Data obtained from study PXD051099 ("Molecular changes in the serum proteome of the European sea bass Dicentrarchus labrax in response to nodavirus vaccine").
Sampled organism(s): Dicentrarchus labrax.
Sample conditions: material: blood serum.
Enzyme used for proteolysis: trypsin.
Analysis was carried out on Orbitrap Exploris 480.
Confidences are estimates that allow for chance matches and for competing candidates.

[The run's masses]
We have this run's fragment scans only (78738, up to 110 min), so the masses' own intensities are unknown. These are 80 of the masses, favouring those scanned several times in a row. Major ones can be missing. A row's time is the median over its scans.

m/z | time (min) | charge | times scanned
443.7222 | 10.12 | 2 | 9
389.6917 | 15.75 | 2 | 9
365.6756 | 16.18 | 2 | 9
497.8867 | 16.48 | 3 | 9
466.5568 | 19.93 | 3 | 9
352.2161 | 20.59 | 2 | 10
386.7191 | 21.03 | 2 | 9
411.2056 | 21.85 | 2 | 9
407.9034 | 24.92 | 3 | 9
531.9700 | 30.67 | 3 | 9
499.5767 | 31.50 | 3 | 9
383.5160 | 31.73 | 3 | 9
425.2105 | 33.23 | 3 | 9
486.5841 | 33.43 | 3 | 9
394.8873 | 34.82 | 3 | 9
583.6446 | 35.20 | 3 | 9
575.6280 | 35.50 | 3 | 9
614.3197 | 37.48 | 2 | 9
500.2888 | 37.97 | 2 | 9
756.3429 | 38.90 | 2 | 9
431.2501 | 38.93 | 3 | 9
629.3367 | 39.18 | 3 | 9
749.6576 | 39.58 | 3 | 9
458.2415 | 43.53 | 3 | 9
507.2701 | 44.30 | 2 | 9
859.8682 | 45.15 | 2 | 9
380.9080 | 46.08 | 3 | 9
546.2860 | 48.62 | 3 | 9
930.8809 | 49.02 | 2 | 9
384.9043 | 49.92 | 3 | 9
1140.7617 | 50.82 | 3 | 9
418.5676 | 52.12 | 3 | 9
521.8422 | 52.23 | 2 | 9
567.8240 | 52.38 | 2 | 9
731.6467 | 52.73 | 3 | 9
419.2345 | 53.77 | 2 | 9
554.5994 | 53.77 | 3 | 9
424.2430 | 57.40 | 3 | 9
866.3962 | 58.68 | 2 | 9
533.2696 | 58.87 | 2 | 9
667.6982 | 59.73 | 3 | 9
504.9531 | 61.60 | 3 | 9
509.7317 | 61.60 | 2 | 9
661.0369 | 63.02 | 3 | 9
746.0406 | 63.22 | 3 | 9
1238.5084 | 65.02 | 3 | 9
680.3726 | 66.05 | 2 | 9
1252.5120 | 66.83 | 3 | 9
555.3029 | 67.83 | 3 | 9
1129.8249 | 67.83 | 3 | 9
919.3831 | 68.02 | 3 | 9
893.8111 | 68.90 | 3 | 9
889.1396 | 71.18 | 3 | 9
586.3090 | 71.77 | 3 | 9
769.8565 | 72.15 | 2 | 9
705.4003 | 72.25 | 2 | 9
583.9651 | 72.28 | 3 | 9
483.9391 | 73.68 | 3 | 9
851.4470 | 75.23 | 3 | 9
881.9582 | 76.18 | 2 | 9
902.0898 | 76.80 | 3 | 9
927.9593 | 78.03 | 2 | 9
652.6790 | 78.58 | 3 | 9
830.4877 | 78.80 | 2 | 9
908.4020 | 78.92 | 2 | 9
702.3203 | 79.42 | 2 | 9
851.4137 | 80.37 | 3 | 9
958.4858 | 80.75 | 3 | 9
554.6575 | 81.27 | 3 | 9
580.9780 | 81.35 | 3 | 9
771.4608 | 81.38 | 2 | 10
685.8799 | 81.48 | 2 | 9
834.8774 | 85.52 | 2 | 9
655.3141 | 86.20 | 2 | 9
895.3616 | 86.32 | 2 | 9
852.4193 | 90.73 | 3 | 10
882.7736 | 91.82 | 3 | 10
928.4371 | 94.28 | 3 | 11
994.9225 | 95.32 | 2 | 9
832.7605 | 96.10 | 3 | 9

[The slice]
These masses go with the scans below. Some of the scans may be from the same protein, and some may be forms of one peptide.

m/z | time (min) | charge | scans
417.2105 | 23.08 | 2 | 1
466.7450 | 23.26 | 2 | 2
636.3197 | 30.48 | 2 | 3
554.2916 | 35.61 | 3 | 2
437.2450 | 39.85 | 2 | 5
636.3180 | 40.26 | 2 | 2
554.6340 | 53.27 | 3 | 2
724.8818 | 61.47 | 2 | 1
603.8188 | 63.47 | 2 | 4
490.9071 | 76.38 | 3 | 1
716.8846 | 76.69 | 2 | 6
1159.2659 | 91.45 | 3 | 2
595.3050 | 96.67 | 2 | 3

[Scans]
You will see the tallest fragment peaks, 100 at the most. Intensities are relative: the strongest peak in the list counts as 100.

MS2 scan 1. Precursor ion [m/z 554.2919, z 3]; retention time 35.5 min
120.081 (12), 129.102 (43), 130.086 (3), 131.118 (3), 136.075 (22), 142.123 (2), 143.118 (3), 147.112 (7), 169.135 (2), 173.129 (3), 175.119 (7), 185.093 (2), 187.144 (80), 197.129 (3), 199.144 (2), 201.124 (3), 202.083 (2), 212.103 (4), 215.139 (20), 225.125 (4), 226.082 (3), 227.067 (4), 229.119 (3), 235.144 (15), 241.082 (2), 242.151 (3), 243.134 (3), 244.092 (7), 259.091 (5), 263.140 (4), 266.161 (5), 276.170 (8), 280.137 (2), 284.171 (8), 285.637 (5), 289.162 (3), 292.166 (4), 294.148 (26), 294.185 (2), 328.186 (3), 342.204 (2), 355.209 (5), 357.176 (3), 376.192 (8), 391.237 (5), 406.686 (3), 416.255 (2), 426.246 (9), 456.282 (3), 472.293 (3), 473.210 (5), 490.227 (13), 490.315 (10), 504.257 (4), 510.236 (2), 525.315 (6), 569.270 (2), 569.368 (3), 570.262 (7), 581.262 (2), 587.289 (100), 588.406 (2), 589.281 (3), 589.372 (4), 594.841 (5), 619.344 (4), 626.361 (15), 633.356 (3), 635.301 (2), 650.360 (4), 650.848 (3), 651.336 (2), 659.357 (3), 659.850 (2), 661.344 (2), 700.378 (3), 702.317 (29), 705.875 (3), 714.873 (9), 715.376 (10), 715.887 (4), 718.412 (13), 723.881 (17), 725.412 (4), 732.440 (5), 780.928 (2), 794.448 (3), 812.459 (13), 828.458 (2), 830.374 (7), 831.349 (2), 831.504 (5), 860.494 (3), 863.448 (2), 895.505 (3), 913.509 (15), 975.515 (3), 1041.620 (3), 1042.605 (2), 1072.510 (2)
Annotation: {"175.119": "y1", "289.162": "y2", "376.192": "y3", "587.289": "y5", "294.148": "y5 2+", "702.317": "y6", "830.374": "y7", "1072.510": "y9", "263.140": "b2", "391.237": "b3", "589.372": "b5", "718.412": "b6", "831.504": "b7", "416.255": "b7 2+", "473.210": "y4-NH3", "569.270": "y5-H2O", "570.262": "y5-NH3", "285.637": "y5-NH3 2+", "406.686": "y7-H2O 2+", "472.293": "b4-H2O", "235.144": "a2", "328.186": "internal-VVE", "342.204": "internal-VEL", "357.176": "internal-LQD", "456.282": "internal-KVVE", "136.075": "Imm-Y"}
Candidates, best first:
* VYKVVELQDPNSNR (99%)
Source protein: Alpha-2-macroglobulin (LOC127362918, A0A8P4JXG0)
Looks chimeric with: TLEEFKTSVTVAAHK, charge 3, m/z 554.30; its peaks: y1 147.112, b2 215.139, y2 284.171, y3 355.209, y4 426.246, y5 525.315, y6 626.361, y8 812.459, y9 913.509

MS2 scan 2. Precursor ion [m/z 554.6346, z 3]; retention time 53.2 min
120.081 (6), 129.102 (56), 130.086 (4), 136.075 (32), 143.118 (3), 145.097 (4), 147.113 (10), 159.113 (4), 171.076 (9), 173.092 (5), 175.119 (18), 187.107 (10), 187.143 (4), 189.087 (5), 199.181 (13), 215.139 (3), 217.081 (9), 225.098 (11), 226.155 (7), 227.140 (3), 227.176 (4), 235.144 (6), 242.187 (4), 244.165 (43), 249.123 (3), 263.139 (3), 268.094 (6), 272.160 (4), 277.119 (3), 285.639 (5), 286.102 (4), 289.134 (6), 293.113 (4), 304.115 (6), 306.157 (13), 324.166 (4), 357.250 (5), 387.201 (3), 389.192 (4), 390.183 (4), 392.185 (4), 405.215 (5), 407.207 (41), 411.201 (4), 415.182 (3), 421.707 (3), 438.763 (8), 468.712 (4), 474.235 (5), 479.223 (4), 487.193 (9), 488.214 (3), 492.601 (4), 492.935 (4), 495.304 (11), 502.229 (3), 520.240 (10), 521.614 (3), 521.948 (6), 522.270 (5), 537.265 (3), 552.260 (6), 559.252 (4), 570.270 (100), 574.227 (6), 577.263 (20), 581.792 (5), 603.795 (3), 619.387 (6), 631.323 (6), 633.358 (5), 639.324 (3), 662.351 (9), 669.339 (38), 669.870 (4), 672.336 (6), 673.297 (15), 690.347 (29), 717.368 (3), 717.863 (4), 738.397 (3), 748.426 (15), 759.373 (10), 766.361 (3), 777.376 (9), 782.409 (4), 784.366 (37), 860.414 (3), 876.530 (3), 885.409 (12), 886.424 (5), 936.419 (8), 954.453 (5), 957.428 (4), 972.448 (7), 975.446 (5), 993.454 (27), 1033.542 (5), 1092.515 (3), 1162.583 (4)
Annotation: {"147.113": "y1", "244.165": "y2", "357.250": "y3", "619.387": "y5", "748.426": "y6", "876.530": "y7", "438.763": "y7 2+", "495.304": "y8 2+", "669.870": "y11 2+", "738.397": "y12 2+", "492.601": "y12 3+", "521.614": "y13 3+", "187.107": "b2", "324.166": "b3", "411.201": "b4", "673.297": "b6", "522.270": "b9 2+", "603.795": "b10 2+", "129.102": "y1-H2O", "130.086": "y1-NH3", "226.155": "y2-H2O", "227.140": "y2-NH3", "306.157": "b3-H2O", "159.113": "a2", "392.185": "internal-EYV", "487.193": "internal-HSFD", "120.081": "Imm-F", "136.075": "Imm-Y", "492.935": "y12 3+ 13C", "521.948": "y13 3+ 13C"}
Candidates, best first:
* VSHSFDIKEYVLPK (99%)
Source protein: Alpha-2-macroglobulin (LOC127362918, A0A8P4JXG0)
Looks chimeric with: KFEDGLSTDVYTMR, charge 3, m/z 554.60; its peaks: y1 175.119, b3 405.215, y3 407.207, b4 520.240, y4 570.270, b5 577.263, y5 669.339, b6 690.347, b7 777.376, y6 784.366, y7 885.409, y8 972.448, b9 993.454, b10 1092.515

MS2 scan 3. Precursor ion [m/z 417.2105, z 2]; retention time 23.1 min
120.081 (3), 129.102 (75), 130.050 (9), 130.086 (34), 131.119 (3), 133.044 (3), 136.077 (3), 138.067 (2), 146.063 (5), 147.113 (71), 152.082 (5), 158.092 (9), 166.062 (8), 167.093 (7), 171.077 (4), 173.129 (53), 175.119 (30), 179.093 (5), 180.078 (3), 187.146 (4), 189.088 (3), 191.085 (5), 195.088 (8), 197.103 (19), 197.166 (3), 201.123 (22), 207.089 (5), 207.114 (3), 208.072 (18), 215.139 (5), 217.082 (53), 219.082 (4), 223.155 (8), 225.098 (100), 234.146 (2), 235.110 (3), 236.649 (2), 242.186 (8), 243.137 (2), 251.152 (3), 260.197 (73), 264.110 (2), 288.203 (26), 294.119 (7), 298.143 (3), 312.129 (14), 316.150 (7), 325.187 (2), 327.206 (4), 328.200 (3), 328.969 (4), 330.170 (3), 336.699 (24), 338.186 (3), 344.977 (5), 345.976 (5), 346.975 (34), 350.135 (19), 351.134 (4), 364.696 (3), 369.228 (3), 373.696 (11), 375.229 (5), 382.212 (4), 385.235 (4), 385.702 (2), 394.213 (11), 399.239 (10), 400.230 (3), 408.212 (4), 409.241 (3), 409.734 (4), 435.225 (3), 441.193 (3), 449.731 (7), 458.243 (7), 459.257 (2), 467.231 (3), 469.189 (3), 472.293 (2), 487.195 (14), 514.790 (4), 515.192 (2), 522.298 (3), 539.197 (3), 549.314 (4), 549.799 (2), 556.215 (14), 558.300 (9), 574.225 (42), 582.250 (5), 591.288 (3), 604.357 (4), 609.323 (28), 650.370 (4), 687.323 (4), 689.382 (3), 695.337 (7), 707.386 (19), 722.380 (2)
Annotation: {"147.113": "y1", "260.197": "y2", "375.229": "y3", "522.298": "y4", "609.323": "y5", "373.696": "y6 2+", "225.098": "b2", "312.129": "b3", "574.225": "b5", "129.102": "y1-H2O", "130.086": "y1-NH3", "242.186": "y2-H2O", "207.089": "b2-H2O", "294.119": "b3-H2O", "441.193": "b4-H2O", "556.215": "b5-H2O", "197.103": "a2", "408.212": "p-H2O 2+", "350.135": "internal-SFD", "487.195": "internal-HSFD", "120.081": "Imm-F"}
Candidates, best first:
* SHSFDIK (99%)
Source protein: Alpha-2-macroglobulin (LOC127362918, A0A8P4JXG0)

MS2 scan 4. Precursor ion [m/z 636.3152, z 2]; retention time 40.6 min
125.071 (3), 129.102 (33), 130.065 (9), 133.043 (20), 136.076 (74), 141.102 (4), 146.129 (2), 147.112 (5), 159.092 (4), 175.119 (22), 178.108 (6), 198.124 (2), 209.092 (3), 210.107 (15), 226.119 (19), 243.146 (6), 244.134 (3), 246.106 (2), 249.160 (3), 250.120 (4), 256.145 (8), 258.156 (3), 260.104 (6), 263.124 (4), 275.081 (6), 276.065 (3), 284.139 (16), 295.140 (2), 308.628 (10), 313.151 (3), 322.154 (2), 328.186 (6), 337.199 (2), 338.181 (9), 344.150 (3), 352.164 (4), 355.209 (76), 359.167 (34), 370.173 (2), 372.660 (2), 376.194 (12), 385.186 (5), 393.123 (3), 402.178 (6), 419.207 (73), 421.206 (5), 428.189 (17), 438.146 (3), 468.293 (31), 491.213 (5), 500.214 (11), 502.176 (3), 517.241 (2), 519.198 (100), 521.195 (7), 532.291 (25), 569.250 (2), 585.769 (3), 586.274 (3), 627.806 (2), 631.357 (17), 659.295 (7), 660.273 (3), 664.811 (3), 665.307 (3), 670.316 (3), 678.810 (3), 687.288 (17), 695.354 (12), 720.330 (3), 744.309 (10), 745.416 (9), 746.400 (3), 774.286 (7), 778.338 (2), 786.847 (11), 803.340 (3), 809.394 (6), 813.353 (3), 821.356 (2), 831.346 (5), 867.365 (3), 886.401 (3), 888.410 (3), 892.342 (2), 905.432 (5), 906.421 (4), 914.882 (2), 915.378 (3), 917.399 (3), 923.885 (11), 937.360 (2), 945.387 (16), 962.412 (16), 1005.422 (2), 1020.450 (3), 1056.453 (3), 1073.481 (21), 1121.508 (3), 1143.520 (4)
Annotation: {"175.119": "y1", "376.194": "y3", "491.213": "y4", "831.346": "y7", "1073.481": "y9", "328.186": "b3", "359.167": "y3-NH3", "813.353": "y7-H2O", "1056.453": "y9-NH3", "627.806": "p-NH3 2+"}
Candidates, best first:
* VVELQDPN(deam)SNR (45%)
Source protein: Alpha-2-macroglobulin (LOC127362918, A0A8P4JXG0), if the peptide is right

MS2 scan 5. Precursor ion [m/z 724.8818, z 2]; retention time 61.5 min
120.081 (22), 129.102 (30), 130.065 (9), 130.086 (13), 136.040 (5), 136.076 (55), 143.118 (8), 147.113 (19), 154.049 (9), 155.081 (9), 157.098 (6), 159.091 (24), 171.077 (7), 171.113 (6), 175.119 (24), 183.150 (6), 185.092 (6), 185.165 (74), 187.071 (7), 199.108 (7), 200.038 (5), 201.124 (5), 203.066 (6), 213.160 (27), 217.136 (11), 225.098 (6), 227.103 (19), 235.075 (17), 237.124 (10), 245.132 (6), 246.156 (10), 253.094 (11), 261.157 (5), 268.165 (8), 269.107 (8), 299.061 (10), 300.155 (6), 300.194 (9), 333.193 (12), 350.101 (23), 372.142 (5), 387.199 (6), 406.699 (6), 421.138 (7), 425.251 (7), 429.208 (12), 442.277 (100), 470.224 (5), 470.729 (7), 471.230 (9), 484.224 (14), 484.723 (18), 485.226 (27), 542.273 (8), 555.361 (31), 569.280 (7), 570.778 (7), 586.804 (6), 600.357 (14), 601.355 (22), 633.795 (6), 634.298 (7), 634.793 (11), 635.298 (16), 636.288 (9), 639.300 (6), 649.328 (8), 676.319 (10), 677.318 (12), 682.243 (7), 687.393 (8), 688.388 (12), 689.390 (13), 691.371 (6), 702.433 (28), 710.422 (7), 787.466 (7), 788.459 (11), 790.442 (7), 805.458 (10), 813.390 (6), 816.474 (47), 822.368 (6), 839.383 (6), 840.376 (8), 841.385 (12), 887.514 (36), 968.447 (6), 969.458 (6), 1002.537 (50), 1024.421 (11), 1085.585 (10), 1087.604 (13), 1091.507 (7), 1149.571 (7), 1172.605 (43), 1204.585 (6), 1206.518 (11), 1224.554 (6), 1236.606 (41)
Annotation: {"175.119": "y1", "246.156": "y2", "442.277": "y4", "555.361": "y5", "702.433": "y6", "816.474": "y7", "887.514": "y8", "1002.537": "y9", "1149.571": "y10", "1236.606": "y11", "213.160": "b2", "300.194": "b3", "425.251": "y4-NH3", "1172.605": "y11-CH4SO", "185.165": "a2", "268.165": "internal-PVA", "350.101": "internal-SM(ox)D", "421.138": "internal-SM(ox)DA", "120.081": "Imm-F"}
Candidates, best first:
* IVSM(ox)DANFLPVAR (99%)
Source protein: Alpha-2-macroglobulin (LOC127362918, A0A8P4JXG0)

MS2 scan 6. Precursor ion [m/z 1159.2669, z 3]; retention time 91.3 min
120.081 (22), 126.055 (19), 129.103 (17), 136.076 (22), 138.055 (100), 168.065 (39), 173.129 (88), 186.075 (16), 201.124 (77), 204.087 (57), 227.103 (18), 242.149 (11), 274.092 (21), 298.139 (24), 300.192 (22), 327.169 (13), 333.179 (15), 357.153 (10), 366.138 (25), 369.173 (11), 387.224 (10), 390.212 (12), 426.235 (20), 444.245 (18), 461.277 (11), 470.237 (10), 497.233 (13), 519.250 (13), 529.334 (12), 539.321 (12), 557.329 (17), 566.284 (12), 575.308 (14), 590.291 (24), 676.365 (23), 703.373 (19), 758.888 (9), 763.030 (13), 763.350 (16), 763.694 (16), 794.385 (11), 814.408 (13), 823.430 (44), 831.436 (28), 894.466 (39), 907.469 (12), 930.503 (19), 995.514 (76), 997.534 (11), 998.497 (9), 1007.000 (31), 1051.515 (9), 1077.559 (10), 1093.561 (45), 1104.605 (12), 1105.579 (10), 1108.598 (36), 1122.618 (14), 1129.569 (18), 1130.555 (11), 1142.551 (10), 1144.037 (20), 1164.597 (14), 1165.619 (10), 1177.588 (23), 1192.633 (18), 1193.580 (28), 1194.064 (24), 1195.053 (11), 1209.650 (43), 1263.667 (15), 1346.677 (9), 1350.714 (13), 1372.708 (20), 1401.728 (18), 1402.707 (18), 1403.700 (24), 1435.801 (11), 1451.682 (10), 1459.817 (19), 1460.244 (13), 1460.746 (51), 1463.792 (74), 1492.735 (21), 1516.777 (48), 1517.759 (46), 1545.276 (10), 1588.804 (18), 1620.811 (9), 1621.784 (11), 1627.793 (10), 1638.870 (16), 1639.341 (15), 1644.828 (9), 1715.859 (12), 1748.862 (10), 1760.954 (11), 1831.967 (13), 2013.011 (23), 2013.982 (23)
Annotation: {"333.179": "y3", "461.277": "y4", "575.308": "y5", "676.365": "y6", "823.430": "y7", "894.466": "y8", "995.514": "y9", "1108.598": "y10", "1209.650": "y11", "1372.708": "y12", "1516.777": "y14", "758.888": "y14 2+", "1644.828": "y15", "1715.859": "y16", "2013.011": "y19", "1007.000": "y19 2+", "1177.588": "y22 2+", "1403.700": "y26 2+", "1460.244": "y27 2+", "1545.276": "y29 2+", "1588.804": "y30 2+", "201.124": "b2", "300.192": "b3", "387.224": "b4", "444.245": "b5", "557.329": "b6", "1122.618": "b11", "1350.714": "b13", "1463.792": "b14", "1760.954": "b17", "1831.967": "b18", "129.103": "y1-H2O", "1192.633": "y11-NH3", "1627.793": "y15-NH3", "814.408": "y15-NH3 2+", "998.497": "y19-NH3 2+", "426.235": "b5-H2O", "539.321": "b6-H2O", "1104.605": "b11-H2O", "907.469": "b18-H2O 2+", "173.129": "a2", "529.334": "a6", "1435.801": "a14", "227.103": "internal-PE", "298.139": "internal-PEA", "497.233": "internal-PEAAQ", "120.081": "Imm-F", "136.076": "Imm-Y"}
Candidates, best first:
* SIVSGILDLSHPMIPEAAQGSYTITAFTNKGEK (99%)
Source protein: Alpha-2-macroglobulin (LOC127362918, A0A8P4JXG0)

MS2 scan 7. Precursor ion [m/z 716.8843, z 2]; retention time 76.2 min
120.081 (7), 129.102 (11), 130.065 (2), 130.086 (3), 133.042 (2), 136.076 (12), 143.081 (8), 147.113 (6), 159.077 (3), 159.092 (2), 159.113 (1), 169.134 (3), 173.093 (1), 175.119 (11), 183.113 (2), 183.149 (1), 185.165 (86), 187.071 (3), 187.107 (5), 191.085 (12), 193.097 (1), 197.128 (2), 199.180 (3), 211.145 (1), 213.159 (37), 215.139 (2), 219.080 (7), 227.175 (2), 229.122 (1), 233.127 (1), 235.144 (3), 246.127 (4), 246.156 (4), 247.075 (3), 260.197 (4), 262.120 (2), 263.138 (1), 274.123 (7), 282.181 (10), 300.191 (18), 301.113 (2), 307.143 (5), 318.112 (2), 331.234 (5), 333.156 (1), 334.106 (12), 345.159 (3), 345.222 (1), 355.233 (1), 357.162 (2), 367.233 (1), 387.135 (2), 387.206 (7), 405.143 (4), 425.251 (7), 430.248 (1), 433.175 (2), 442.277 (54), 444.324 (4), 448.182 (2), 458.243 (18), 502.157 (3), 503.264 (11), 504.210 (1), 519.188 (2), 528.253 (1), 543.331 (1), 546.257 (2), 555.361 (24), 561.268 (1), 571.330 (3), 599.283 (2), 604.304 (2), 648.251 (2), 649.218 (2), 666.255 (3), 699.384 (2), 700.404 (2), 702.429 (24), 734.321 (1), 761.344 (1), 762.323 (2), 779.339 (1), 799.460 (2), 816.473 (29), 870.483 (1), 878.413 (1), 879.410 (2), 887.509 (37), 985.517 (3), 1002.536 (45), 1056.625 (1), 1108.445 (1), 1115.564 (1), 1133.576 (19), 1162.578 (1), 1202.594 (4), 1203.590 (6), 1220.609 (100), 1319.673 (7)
Compared with scan 5, this peptide measures about 15.99 Da lighter. Recurring here: that scan's y1, y2, y4, y5, y6, y7, y8 and y9. Moved by the same mass: that scan's y10 to 1133.576, y11 to 1220.609.
Annotation: {"175.119": "y1", "246.156": "y2", "345.222": "y3", "442.277": "y4", "555.361": "y5", "702.429": "y6", "816.473": "y7", "887.509": "y8", "1002.536": "y9", "1133.576": "y10", "1220.609": "y11", "1319.673": "y12", "213.159": "b2", "300.191": "b3", "546.257": "b5", "878.413": "b8", "425.251": "y4-NH3", "870.483": "y8-NH3", "985.517": "y9-NH3", "1115.564": "y10-H2O", "1202.594": "y11-H2O", "1203.590": "y11-NH3", "282.181": "b3-H2O", "528.253": "b5-H2O", "599.283": "b6-H2O", "185.165": "a2", "159.077": "internal-DA-CO", "159.113": "internal-VS-CO", "169.134": "internal-PV-CO", "183.149": "internal-LP-CO", "187.071": "internal-DA", "187.107": "internal-VS", "191.085": "internal-SM-CO", "197.128": "internal-PV", "211.145": "internal-LP", "219.080": "internal-SM", "247.075": "internal-MD", "262.120": "internal-NF", "301.113": "internal-DAN", "318.112": "internal-MDA", "333.156": "internal-ANF", "334.106": "internal-SMD", "405.143": "internal-SMDA", "433.175": "internal-VSMD", "448.182": "internal-DANF", "120.081": "Imm-F", "879.410": "b8 13C"}
Candidates, best first:
* IVSMDANFLPVAR (99%)
Source protein: Alpha-2-macroglobulin (LOC127362918, A0A8P4JXG0)

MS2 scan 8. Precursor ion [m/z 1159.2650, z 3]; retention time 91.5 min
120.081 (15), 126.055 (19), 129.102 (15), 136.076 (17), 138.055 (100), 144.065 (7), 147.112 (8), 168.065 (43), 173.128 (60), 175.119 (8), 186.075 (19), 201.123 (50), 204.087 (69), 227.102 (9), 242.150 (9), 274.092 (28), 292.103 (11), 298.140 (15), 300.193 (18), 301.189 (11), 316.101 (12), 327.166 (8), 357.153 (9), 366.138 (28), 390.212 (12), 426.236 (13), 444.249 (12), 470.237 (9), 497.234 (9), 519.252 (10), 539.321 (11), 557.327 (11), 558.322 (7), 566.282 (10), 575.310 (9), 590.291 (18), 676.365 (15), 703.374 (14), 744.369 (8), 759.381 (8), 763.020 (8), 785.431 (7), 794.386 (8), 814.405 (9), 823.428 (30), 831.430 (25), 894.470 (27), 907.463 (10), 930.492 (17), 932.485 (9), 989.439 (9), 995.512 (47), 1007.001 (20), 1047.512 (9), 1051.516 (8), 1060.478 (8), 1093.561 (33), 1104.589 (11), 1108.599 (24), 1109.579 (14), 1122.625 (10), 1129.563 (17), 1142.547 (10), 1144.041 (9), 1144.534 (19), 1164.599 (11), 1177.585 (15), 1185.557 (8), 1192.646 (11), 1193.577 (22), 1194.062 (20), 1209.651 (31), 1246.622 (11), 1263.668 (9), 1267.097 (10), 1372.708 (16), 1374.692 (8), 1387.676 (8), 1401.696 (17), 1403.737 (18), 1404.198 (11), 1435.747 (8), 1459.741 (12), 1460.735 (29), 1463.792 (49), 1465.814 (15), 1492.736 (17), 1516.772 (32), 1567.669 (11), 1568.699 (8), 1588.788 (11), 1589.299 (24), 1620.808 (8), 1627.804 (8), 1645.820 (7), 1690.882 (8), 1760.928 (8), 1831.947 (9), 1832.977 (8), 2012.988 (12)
The same precursor as scan 6 and at about the same time. Shared peaks include that scan's y10, y11, y12, y14, y19, y19 2+, y22 2+ and y30 2+.
Annotation: {"147.112": "y1", "575.310": "y5", "676.365": "y6", "823.428": "y7", "894.470": "y8", "995.512": "y9", "1108.599": "y10", "1209.651": "y11", "1372.708": "y12", "1459.741": "y13", "1516.772": "y14", "2012.988": "y19", "1007.001": "y19 2+", "1177.585": "y22 2+", "1588.788": "y30 2+", "201.123": "b2", "300.193": "b3", "444.249": "b5", "557.327": "b6", "785.431": "b8", "1122.625": "b11", "1463.792": "b14", "1760.928": "b17", "1831.947": "b18", "129.102": "y1-H2O", "1627.804": "y15-NH3", "814.405": "y15-NH3 2+", "426.236": "b5-H2O", "539.321": "b6-H2O", "1104.589": "b11-H2O", "907.463": "b18-H2O 2+", "173.128": "a2", "298.140": "internal-PEA", "497.234": "internal-PEAAQ", "120.081": "Imm-F", "136.076": "Imm-Y", "1589.299": "y30 2+ 13C"}
Candidates, best first:
* SIVSGILDLSHPMIPEAAQGSYTITAFTNKGEK (99%)
Source protein: Alpha-2-macroglobulin (LOC127362918, A0A8P4JXG0)

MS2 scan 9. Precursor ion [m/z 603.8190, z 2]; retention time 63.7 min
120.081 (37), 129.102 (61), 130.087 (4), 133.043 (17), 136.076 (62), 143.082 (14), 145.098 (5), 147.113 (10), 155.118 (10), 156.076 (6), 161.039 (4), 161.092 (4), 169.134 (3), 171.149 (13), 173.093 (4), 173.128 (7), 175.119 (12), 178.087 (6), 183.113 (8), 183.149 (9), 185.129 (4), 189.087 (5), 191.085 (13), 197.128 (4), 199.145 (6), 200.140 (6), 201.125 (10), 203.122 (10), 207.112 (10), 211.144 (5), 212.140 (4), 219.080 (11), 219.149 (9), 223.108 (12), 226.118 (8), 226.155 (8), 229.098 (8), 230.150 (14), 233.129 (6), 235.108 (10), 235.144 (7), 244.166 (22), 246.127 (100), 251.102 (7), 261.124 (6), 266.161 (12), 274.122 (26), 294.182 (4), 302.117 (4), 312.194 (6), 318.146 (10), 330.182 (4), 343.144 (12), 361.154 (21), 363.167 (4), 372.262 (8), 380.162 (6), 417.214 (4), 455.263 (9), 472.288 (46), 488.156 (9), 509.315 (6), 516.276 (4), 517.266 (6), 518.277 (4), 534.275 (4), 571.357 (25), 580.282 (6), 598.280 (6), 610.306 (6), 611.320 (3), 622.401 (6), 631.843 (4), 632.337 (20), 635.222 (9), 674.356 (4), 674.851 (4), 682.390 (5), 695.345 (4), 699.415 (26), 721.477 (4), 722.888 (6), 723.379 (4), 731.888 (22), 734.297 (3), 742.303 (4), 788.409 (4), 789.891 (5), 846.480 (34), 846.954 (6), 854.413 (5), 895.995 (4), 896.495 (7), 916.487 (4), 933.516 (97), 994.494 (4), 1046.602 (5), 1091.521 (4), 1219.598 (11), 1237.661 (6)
Annotation: {"175.119": "y1", "472.288": "y4", "571.357": "y5", "699.415": "y6", "846.480": "y7", "933.516": "y8", "1046.602": "y9", "274.122": "b2", "361.154": "b3", "455.263": "y4-NH3", "682.390": "y6-NH3", "916.487": "y8-NH3", "343.144": "b3-H2O", "133.043": "a1", "246.127": "a2", "169.134": "internal-VP-CO", "173.128": "internal-LS-CO", "183.113": "internal-LS-H2O", "197.128": "internal-VP", "201.125": "internal-LS", "207.112": "internal-SF-CO", "235.108": "internal-SF", "363.167": "internal-SFQ", "120.081": "Imm-F"}
Candidates, best first:
* C(cam)LSFQVPTVR (99%)
Source protein: Alpha-2-macroglobulin (LOC127362918, A0A8P4JXG0)

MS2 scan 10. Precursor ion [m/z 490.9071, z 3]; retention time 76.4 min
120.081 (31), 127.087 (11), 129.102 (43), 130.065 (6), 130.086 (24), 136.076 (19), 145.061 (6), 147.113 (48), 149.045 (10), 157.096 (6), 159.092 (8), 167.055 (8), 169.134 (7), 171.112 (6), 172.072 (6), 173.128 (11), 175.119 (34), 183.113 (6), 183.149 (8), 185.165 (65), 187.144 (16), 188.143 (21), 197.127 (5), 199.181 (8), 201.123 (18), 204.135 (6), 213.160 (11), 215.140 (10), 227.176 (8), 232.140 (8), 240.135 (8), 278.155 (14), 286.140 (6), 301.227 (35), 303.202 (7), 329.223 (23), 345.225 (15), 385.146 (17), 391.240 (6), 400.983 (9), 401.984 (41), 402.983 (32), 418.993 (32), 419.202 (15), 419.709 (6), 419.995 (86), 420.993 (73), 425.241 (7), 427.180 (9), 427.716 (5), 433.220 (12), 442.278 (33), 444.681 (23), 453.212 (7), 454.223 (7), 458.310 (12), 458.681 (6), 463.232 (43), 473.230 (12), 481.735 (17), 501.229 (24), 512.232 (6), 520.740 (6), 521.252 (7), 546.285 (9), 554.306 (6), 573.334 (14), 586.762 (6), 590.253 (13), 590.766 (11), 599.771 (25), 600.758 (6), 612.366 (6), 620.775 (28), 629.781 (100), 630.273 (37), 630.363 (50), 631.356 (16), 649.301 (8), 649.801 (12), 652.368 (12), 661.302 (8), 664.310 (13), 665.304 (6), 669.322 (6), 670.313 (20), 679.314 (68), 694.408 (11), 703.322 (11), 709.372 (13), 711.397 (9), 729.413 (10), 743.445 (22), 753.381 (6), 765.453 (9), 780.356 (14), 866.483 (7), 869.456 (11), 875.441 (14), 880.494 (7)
Annotation: no ion series assigned
Candidates, best first: unassigned

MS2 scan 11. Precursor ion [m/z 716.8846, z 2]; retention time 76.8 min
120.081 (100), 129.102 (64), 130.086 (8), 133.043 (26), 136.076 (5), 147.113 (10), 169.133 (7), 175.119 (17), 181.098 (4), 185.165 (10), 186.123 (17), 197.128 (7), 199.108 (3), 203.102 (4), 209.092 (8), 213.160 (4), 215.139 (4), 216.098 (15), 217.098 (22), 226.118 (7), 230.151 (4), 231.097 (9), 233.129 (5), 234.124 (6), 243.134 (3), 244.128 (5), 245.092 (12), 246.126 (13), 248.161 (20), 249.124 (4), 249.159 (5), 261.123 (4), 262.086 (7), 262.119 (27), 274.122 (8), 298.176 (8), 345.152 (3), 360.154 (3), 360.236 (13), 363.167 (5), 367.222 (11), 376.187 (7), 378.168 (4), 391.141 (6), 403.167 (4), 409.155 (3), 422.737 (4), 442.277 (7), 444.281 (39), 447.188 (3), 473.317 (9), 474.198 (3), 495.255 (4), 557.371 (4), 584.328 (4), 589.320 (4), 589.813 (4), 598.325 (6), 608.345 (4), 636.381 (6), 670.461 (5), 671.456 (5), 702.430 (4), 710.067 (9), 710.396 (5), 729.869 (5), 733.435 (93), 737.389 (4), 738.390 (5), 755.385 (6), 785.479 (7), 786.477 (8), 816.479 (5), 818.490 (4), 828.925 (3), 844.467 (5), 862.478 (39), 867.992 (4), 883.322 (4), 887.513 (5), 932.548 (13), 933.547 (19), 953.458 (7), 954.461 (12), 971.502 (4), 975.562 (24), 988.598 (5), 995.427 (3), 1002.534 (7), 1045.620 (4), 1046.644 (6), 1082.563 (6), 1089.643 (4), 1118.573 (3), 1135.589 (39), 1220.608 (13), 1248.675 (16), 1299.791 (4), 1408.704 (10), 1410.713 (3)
The same precursor as scan 7. Shared peaks include that scan's b2, y1, y4, y6, y7, y8, y9 and y11.
Annotation: {"175.119": "y1", "442.277": "y4", "702.430": "y6", "816.479": "y7", "887.513": "y8", "1002.534": "y9", "1220.608": "y11", "213.160": "b2", "185.165": "a2", "120.081": "Imm-F"}
Candidates, best first:
* IVSMDANFLPVAR (99%)
Source protein: Alpha-2-macroglobulin (LOC127362918, A0A8P4JXG0)
Looks chimeric with: FNTEFTC(cam)LC(cam)IEPYIGKR, charge 3, m/z 716.68; its peaks: b2 262.119, y3 360.236, b3 363.167, y4 473.317, y5 636.381, y6 733.435, y7 862.478, y8 975.562, y9 1135.589, y10 1248.675, y11 1408.704

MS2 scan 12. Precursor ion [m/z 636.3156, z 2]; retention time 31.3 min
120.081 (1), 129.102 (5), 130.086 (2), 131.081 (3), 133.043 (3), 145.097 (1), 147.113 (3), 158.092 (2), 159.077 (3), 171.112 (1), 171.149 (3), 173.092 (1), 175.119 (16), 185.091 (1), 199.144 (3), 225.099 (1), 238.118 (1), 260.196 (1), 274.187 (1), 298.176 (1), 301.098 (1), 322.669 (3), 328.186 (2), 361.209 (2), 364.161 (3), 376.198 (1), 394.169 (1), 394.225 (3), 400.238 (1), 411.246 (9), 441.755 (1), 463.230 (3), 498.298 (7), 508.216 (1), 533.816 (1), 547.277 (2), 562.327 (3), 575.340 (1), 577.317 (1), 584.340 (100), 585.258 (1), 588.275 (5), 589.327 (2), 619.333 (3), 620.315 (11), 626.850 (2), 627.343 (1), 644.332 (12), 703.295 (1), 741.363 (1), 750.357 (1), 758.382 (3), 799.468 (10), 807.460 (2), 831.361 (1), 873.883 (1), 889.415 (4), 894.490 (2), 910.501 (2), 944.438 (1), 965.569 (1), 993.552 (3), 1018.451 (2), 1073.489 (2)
Annotation: {"175.119": "y1", "376.198": "y3", "588.275": "y5", "703.295": "y6", "831.361": "y7", "944.438": "y8", "1073.489": "y9", "199.144": "b2", "328.186": "b3", "158.092": "y1-NH3", "171.149": "a2"}
Candidates, best first:
* VVELQDPN(deam)SNR (55%)
* VVELQDPNSN(deam)R (30%)
Source protein: Alpha-2-macroglobulin (LOC127362918, A0A8P4JXG0)

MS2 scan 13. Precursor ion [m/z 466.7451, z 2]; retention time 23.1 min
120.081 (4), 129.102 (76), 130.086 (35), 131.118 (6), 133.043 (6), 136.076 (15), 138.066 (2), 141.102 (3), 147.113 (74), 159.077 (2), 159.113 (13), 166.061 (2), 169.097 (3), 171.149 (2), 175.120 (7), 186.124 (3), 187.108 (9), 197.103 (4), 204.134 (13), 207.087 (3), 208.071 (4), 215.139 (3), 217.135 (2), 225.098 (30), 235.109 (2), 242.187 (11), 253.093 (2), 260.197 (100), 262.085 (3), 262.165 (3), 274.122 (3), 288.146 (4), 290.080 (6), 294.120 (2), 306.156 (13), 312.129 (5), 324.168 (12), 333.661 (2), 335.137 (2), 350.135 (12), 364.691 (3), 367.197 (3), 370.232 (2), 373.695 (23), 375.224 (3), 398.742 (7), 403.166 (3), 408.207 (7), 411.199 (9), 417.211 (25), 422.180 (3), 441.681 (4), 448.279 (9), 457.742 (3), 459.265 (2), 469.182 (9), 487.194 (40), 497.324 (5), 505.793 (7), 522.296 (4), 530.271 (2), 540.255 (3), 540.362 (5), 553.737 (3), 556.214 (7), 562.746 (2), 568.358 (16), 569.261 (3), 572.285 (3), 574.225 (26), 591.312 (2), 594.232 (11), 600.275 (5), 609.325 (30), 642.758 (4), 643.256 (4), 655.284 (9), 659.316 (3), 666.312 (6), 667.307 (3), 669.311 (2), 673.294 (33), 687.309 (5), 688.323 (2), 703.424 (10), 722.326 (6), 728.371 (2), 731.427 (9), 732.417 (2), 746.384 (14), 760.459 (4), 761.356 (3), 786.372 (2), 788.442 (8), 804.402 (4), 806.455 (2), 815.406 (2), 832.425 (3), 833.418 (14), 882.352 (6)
Relative to scan 3, this peptide measures about 99.07 Da heavier. Recurring here: that scan's y1, y2, y3, y4, y5 and y6 2+. Moved by the same mass: scan 3's b2 to 324.168 (b3 here), b3 to 411.199 (b4 here), b5 to 673.294 (b6 here).
Annotation: {"147.113": "y1", "260.197": "y2", "375.224": "y3", "522.296": "y4", "609.325": "y5", "746.384": "y6", "373.695": "y6 2+", "833.418": "y7", "417.211": "y7 2+", "187.108": "b2", "324.168": "b3", "411.199": "b4", "673.294": "b6", "786.372": "b7", "129.102": "y1-H2O", "130.086": "y1-NH3", "242.187": "y2-H2O", "591.312": "y5-H2O", "728.371": "y6-H2O", "364.691": "y6-H2O 2+", "815.406": "y7-H2O", "408.207": "y7-H2O 2+", "169.097": "b2-H2O", "306.156": "b3-H2O", "540.255": "b5-H2O", "655.284": "b6-H2O", "159.113": "a2", "457.742": "p-H2O 2+", "197.103": "internal-SH-CO", "207.087": "internal-SH-H2O", "225.098": "internal-SH", "235.109": "internal-SF", "294.120": "internal-SHS-H2O", "312.129": "internal-SHS", "350.135": "internal-SFD", "487.194": "internal-HSFD", "120.081": "Imm-F"}
Candidates, best first:
* VSHSFDIK (99%)
Source protein: Alpha-2-macroglobulin (LOC127362918, A0A8P4JXG0)
Looks chimeric with: LC(cam)ELC(cam)KGDC(cam)SR, charge 3, m/z 466.54; its peaks: y1 175.120, b2 274.122, b3 403.166, y3 422.180, y5 594.232, y6 722.326, y7 882.352

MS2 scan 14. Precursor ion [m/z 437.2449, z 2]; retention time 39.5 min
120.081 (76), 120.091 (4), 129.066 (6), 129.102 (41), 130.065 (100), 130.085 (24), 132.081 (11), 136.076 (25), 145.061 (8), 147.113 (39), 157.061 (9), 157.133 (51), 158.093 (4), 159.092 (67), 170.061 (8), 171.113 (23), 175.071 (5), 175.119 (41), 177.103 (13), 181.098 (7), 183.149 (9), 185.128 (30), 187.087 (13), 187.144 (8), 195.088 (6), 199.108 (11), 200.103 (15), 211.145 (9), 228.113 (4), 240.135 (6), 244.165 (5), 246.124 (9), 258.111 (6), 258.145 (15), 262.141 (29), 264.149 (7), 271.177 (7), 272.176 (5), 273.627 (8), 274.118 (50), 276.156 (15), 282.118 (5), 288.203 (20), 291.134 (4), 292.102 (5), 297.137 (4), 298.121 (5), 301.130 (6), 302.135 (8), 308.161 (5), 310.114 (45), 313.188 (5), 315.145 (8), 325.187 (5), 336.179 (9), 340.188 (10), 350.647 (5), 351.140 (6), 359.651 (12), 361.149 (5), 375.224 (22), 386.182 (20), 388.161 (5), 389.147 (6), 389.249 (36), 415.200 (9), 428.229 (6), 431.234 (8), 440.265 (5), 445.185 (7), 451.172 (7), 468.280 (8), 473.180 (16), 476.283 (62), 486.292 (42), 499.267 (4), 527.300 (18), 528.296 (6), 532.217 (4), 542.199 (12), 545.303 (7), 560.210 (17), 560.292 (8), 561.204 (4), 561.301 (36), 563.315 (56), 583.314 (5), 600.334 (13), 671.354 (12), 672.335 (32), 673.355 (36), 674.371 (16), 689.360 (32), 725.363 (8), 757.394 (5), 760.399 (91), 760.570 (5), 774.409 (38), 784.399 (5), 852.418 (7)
Annotation: {"147.113": "y1", "262.141": "y2", "375.224": "y3", "561.301": "y4", "689.360": "y5", "760.399": "y6", "185.128": "b2", "313.188": "b3", "499.267": "b4", "129.102": "y1-H2O", "130.085": "y1-NH3", "671.354": "y5-H2O", "672.335": "y5-NH3", "336.179": "y5-H2O 2+", "157.133": "a2", "386.182": "internal-AQW", "415.200": "internal-WLD", "428.229": "internal-QWL", "159.092": "Imm-W"}
Candidates, best first:
* IAQWLDK (99%)
Source protein: Alpha-2-macroglobulin (LOC127362918, A0A8P4JXG0)
Looks chimeric with: DGHYSWSSTLR, charge 3, m/z 436.87; its peaks: y1 175.119, y2 288.203, b3 310.114, y3 389.249, b4 473.180, y4 476.283, b5 560.210, y5 563.315

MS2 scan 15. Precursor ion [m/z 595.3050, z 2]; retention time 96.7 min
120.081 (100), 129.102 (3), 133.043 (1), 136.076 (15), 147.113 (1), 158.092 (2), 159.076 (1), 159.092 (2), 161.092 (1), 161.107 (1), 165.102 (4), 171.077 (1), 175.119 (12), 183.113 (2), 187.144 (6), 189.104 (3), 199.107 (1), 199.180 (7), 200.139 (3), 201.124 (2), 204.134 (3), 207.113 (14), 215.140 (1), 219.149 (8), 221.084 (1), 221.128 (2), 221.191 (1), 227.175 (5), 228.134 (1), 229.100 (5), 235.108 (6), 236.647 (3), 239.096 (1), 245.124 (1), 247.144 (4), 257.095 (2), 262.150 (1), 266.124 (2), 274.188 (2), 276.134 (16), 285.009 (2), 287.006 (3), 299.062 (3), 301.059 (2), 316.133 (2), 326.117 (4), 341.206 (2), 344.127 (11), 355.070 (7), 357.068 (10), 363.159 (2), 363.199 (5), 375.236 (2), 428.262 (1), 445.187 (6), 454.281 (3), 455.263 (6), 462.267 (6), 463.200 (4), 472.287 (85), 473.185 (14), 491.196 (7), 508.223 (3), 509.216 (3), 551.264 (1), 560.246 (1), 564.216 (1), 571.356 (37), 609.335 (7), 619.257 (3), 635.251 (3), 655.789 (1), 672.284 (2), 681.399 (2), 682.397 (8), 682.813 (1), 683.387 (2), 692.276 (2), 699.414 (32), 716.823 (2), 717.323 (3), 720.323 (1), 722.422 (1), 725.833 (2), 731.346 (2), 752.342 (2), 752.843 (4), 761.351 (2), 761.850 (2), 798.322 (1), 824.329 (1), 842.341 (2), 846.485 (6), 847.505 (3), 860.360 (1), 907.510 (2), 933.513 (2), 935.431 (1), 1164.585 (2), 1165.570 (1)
Compared with scan 9, the neutral mass is about 17.03 Da lighter. Recurring here: scan 9's y1, y4, y5, y6, y7 and y8. Moved by the same mass: scan 9's b2 to 257.095, b3 to 344.127.
Annotation: {"175.119": "y1", "274.188": "y2", "375.236": "y3", "472.287": "y4", "571.356": "y5", "699.414": "y6", "846.485": "y7", "933.513": "y8", "257.095": "b2", "344.127": "b3", "491.196": "b4", "619.257": "b5", "158.092": "y1-NH3", "454.281": "y4-H2O", "455.263": "y4-NH3", "681.399": "y6-H2O", "341.206": "y6-H2O 2+", "326.117": "b3-H2O", "473.185": "b4-H2O", "229.100": "a2", "316.133": "a3", "463.200": "a4", "183.113": "internal-LS-H2O", "199.107": "internal-PT", "200.139": "internal-QV-CO", "201.124": "internal-LS", "207.113": "internal-SF-CO", "228.134": "internal-QV", "235.108": "internal-SF", "276.134": "internal-FQ", "120.081": "Imm-F"}
Candidates, best first:
* C(pyrocam)LSFQVPTVR (75%)
Source protein: Alpha-2-macroglobulin (LOC127362918, A0A8P4JXG0), if the peptide is right

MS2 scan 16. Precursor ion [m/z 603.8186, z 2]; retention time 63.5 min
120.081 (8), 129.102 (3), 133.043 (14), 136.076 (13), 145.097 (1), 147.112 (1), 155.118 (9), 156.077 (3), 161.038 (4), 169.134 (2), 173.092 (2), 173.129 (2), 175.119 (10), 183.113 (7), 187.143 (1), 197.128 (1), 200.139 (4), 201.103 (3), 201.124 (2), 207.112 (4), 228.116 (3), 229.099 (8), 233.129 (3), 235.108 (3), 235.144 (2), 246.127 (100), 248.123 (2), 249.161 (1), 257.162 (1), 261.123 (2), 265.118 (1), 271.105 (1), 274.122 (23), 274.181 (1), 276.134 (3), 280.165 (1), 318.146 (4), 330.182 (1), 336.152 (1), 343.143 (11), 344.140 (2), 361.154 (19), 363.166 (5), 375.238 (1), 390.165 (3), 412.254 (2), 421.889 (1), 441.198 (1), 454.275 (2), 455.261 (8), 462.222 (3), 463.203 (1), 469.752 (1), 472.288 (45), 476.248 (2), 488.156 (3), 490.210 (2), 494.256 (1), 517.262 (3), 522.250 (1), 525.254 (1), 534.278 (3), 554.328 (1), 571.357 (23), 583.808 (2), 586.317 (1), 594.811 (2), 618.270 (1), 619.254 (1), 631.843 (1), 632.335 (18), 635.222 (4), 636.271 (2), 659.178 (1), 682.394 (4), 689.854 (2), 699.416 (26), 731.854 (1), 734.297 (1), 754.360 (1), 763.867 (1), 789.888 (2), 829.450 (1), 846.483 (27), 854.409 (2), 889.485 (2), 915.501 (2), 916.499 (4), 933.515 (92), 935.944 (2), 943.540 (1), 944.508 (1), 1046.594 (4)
The same precursor as scan 9 and at about the same time. The peaks in common include that scan's b3, y1, y4, y5, y6, y7, y8 and y9.
Annotation: {"175.119": "y1", "375.238": "y3", "472.288": "y4", "571.357": "y5", "699.416": "y6", "846.483": "y7", "933.515": "y8", "1046.594": "y9", "274.122": "b2", "361.154": "b3", "257.162": "y2-NH3", "454.275": "y4-H2O", "455.261": "y4-NH3", "554.328": "y5-NH3", "682.394": "y6-NH3", "829.450": "y7-NH3", "915.501": "y8-H2O", "343.143": "b3-H2O", "490.210": "b4-H2O", "618.270": "b5-H2O", "619.254": "b5-NH3", "133.043": "a1", "246.127": "a2", "594.811": "p-H2O 2+", "169.134": "internal-VP-CO", "173.129": "internal-LS-CO", "183.113": "internal-LS-H2O", "197.128": "internal-VP", "201.124": "internal-LS", "207.112": "internal-SF-CO", "235.108": "internal-SF", "276.134": "internal-FQ", "363.166": "internal-SFQ", "476.248": "internal-LSFQ", "120.081": "Imm-F"}
Candidates, best first:
* C(cam)LSFQVPTVR (99%)
Source protein: Alpha-2-macroglobulin (LOC127362918, A0A8P4JXG0)

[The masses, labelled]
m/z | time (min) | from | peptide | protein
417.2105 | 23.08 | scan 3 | SHSFDIK | Alpha-2-macroglobulin (A0A8P4JXG0)
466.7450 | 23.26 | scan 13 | VSHSFDIK | Alpha-2-macroglobulin (A0A8P4JXG0)
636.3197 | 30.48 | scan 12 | VVELQDPN(deam)SNR (site uncertain) | Alpha-2-macroglobulin (A0A8P4JXG0)
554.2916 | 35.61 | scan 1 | VYKVVELQDPNSNR | Alpha-2-macroglobulin (A0A8P4JXG0)
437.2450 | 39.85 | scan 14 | IAQWLDK | Alpha-2-macroglobulin (A0A8P4JXG0)
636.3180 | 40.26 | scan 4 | VVELQDPN(deam)SNR (only a guess) | Alpha-2-macroglobulin (A0A8P4JXG0), if the peptide is right
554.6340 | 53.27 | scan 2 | VSHSFDIKEYVLPK | Alpha-2-macroglobulin (A0A8P4JXG0)
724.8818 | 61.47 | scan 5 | IVSM(ox)DANFLPVAR | Alpha-2-macroglobulin (A0A8P4JXG0)
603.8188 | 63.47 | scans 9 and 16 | C(cam)LSFQVPTVR | Alpha-2-macroglobulin (A0A8P4JXG0)
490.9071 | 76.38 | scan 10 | no label | -
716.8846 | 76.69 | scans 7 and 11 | IVSMDANFLPVAR | Alpha-2-macroglobulin (A0A8P4JXG0)
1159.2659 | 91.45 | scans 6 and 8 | SIVSGILDLSHPMIPEAAQGSYTITAFTNKGEK | Alpha-2-macroglobulin (A0A8P4JXG0)
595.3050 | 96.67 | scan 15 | C(pyrocam)LSFQVPTVR (uncertain) | Alpha-2-macroglobulin (A0A8P4JXG0), if the peptide is right

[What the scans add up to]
- Scans 1, 2, 3, 5, 6, 7, 8, 9, 11, 12, 13, 14 and 16: 9 peptides of Alpha-2-macroglobulin (LOC127362918, A0A8P4JXG0). These scans cover residues 84-93 and 145-225 of its 1496 residues. Scans 4 and 15 may belong here too.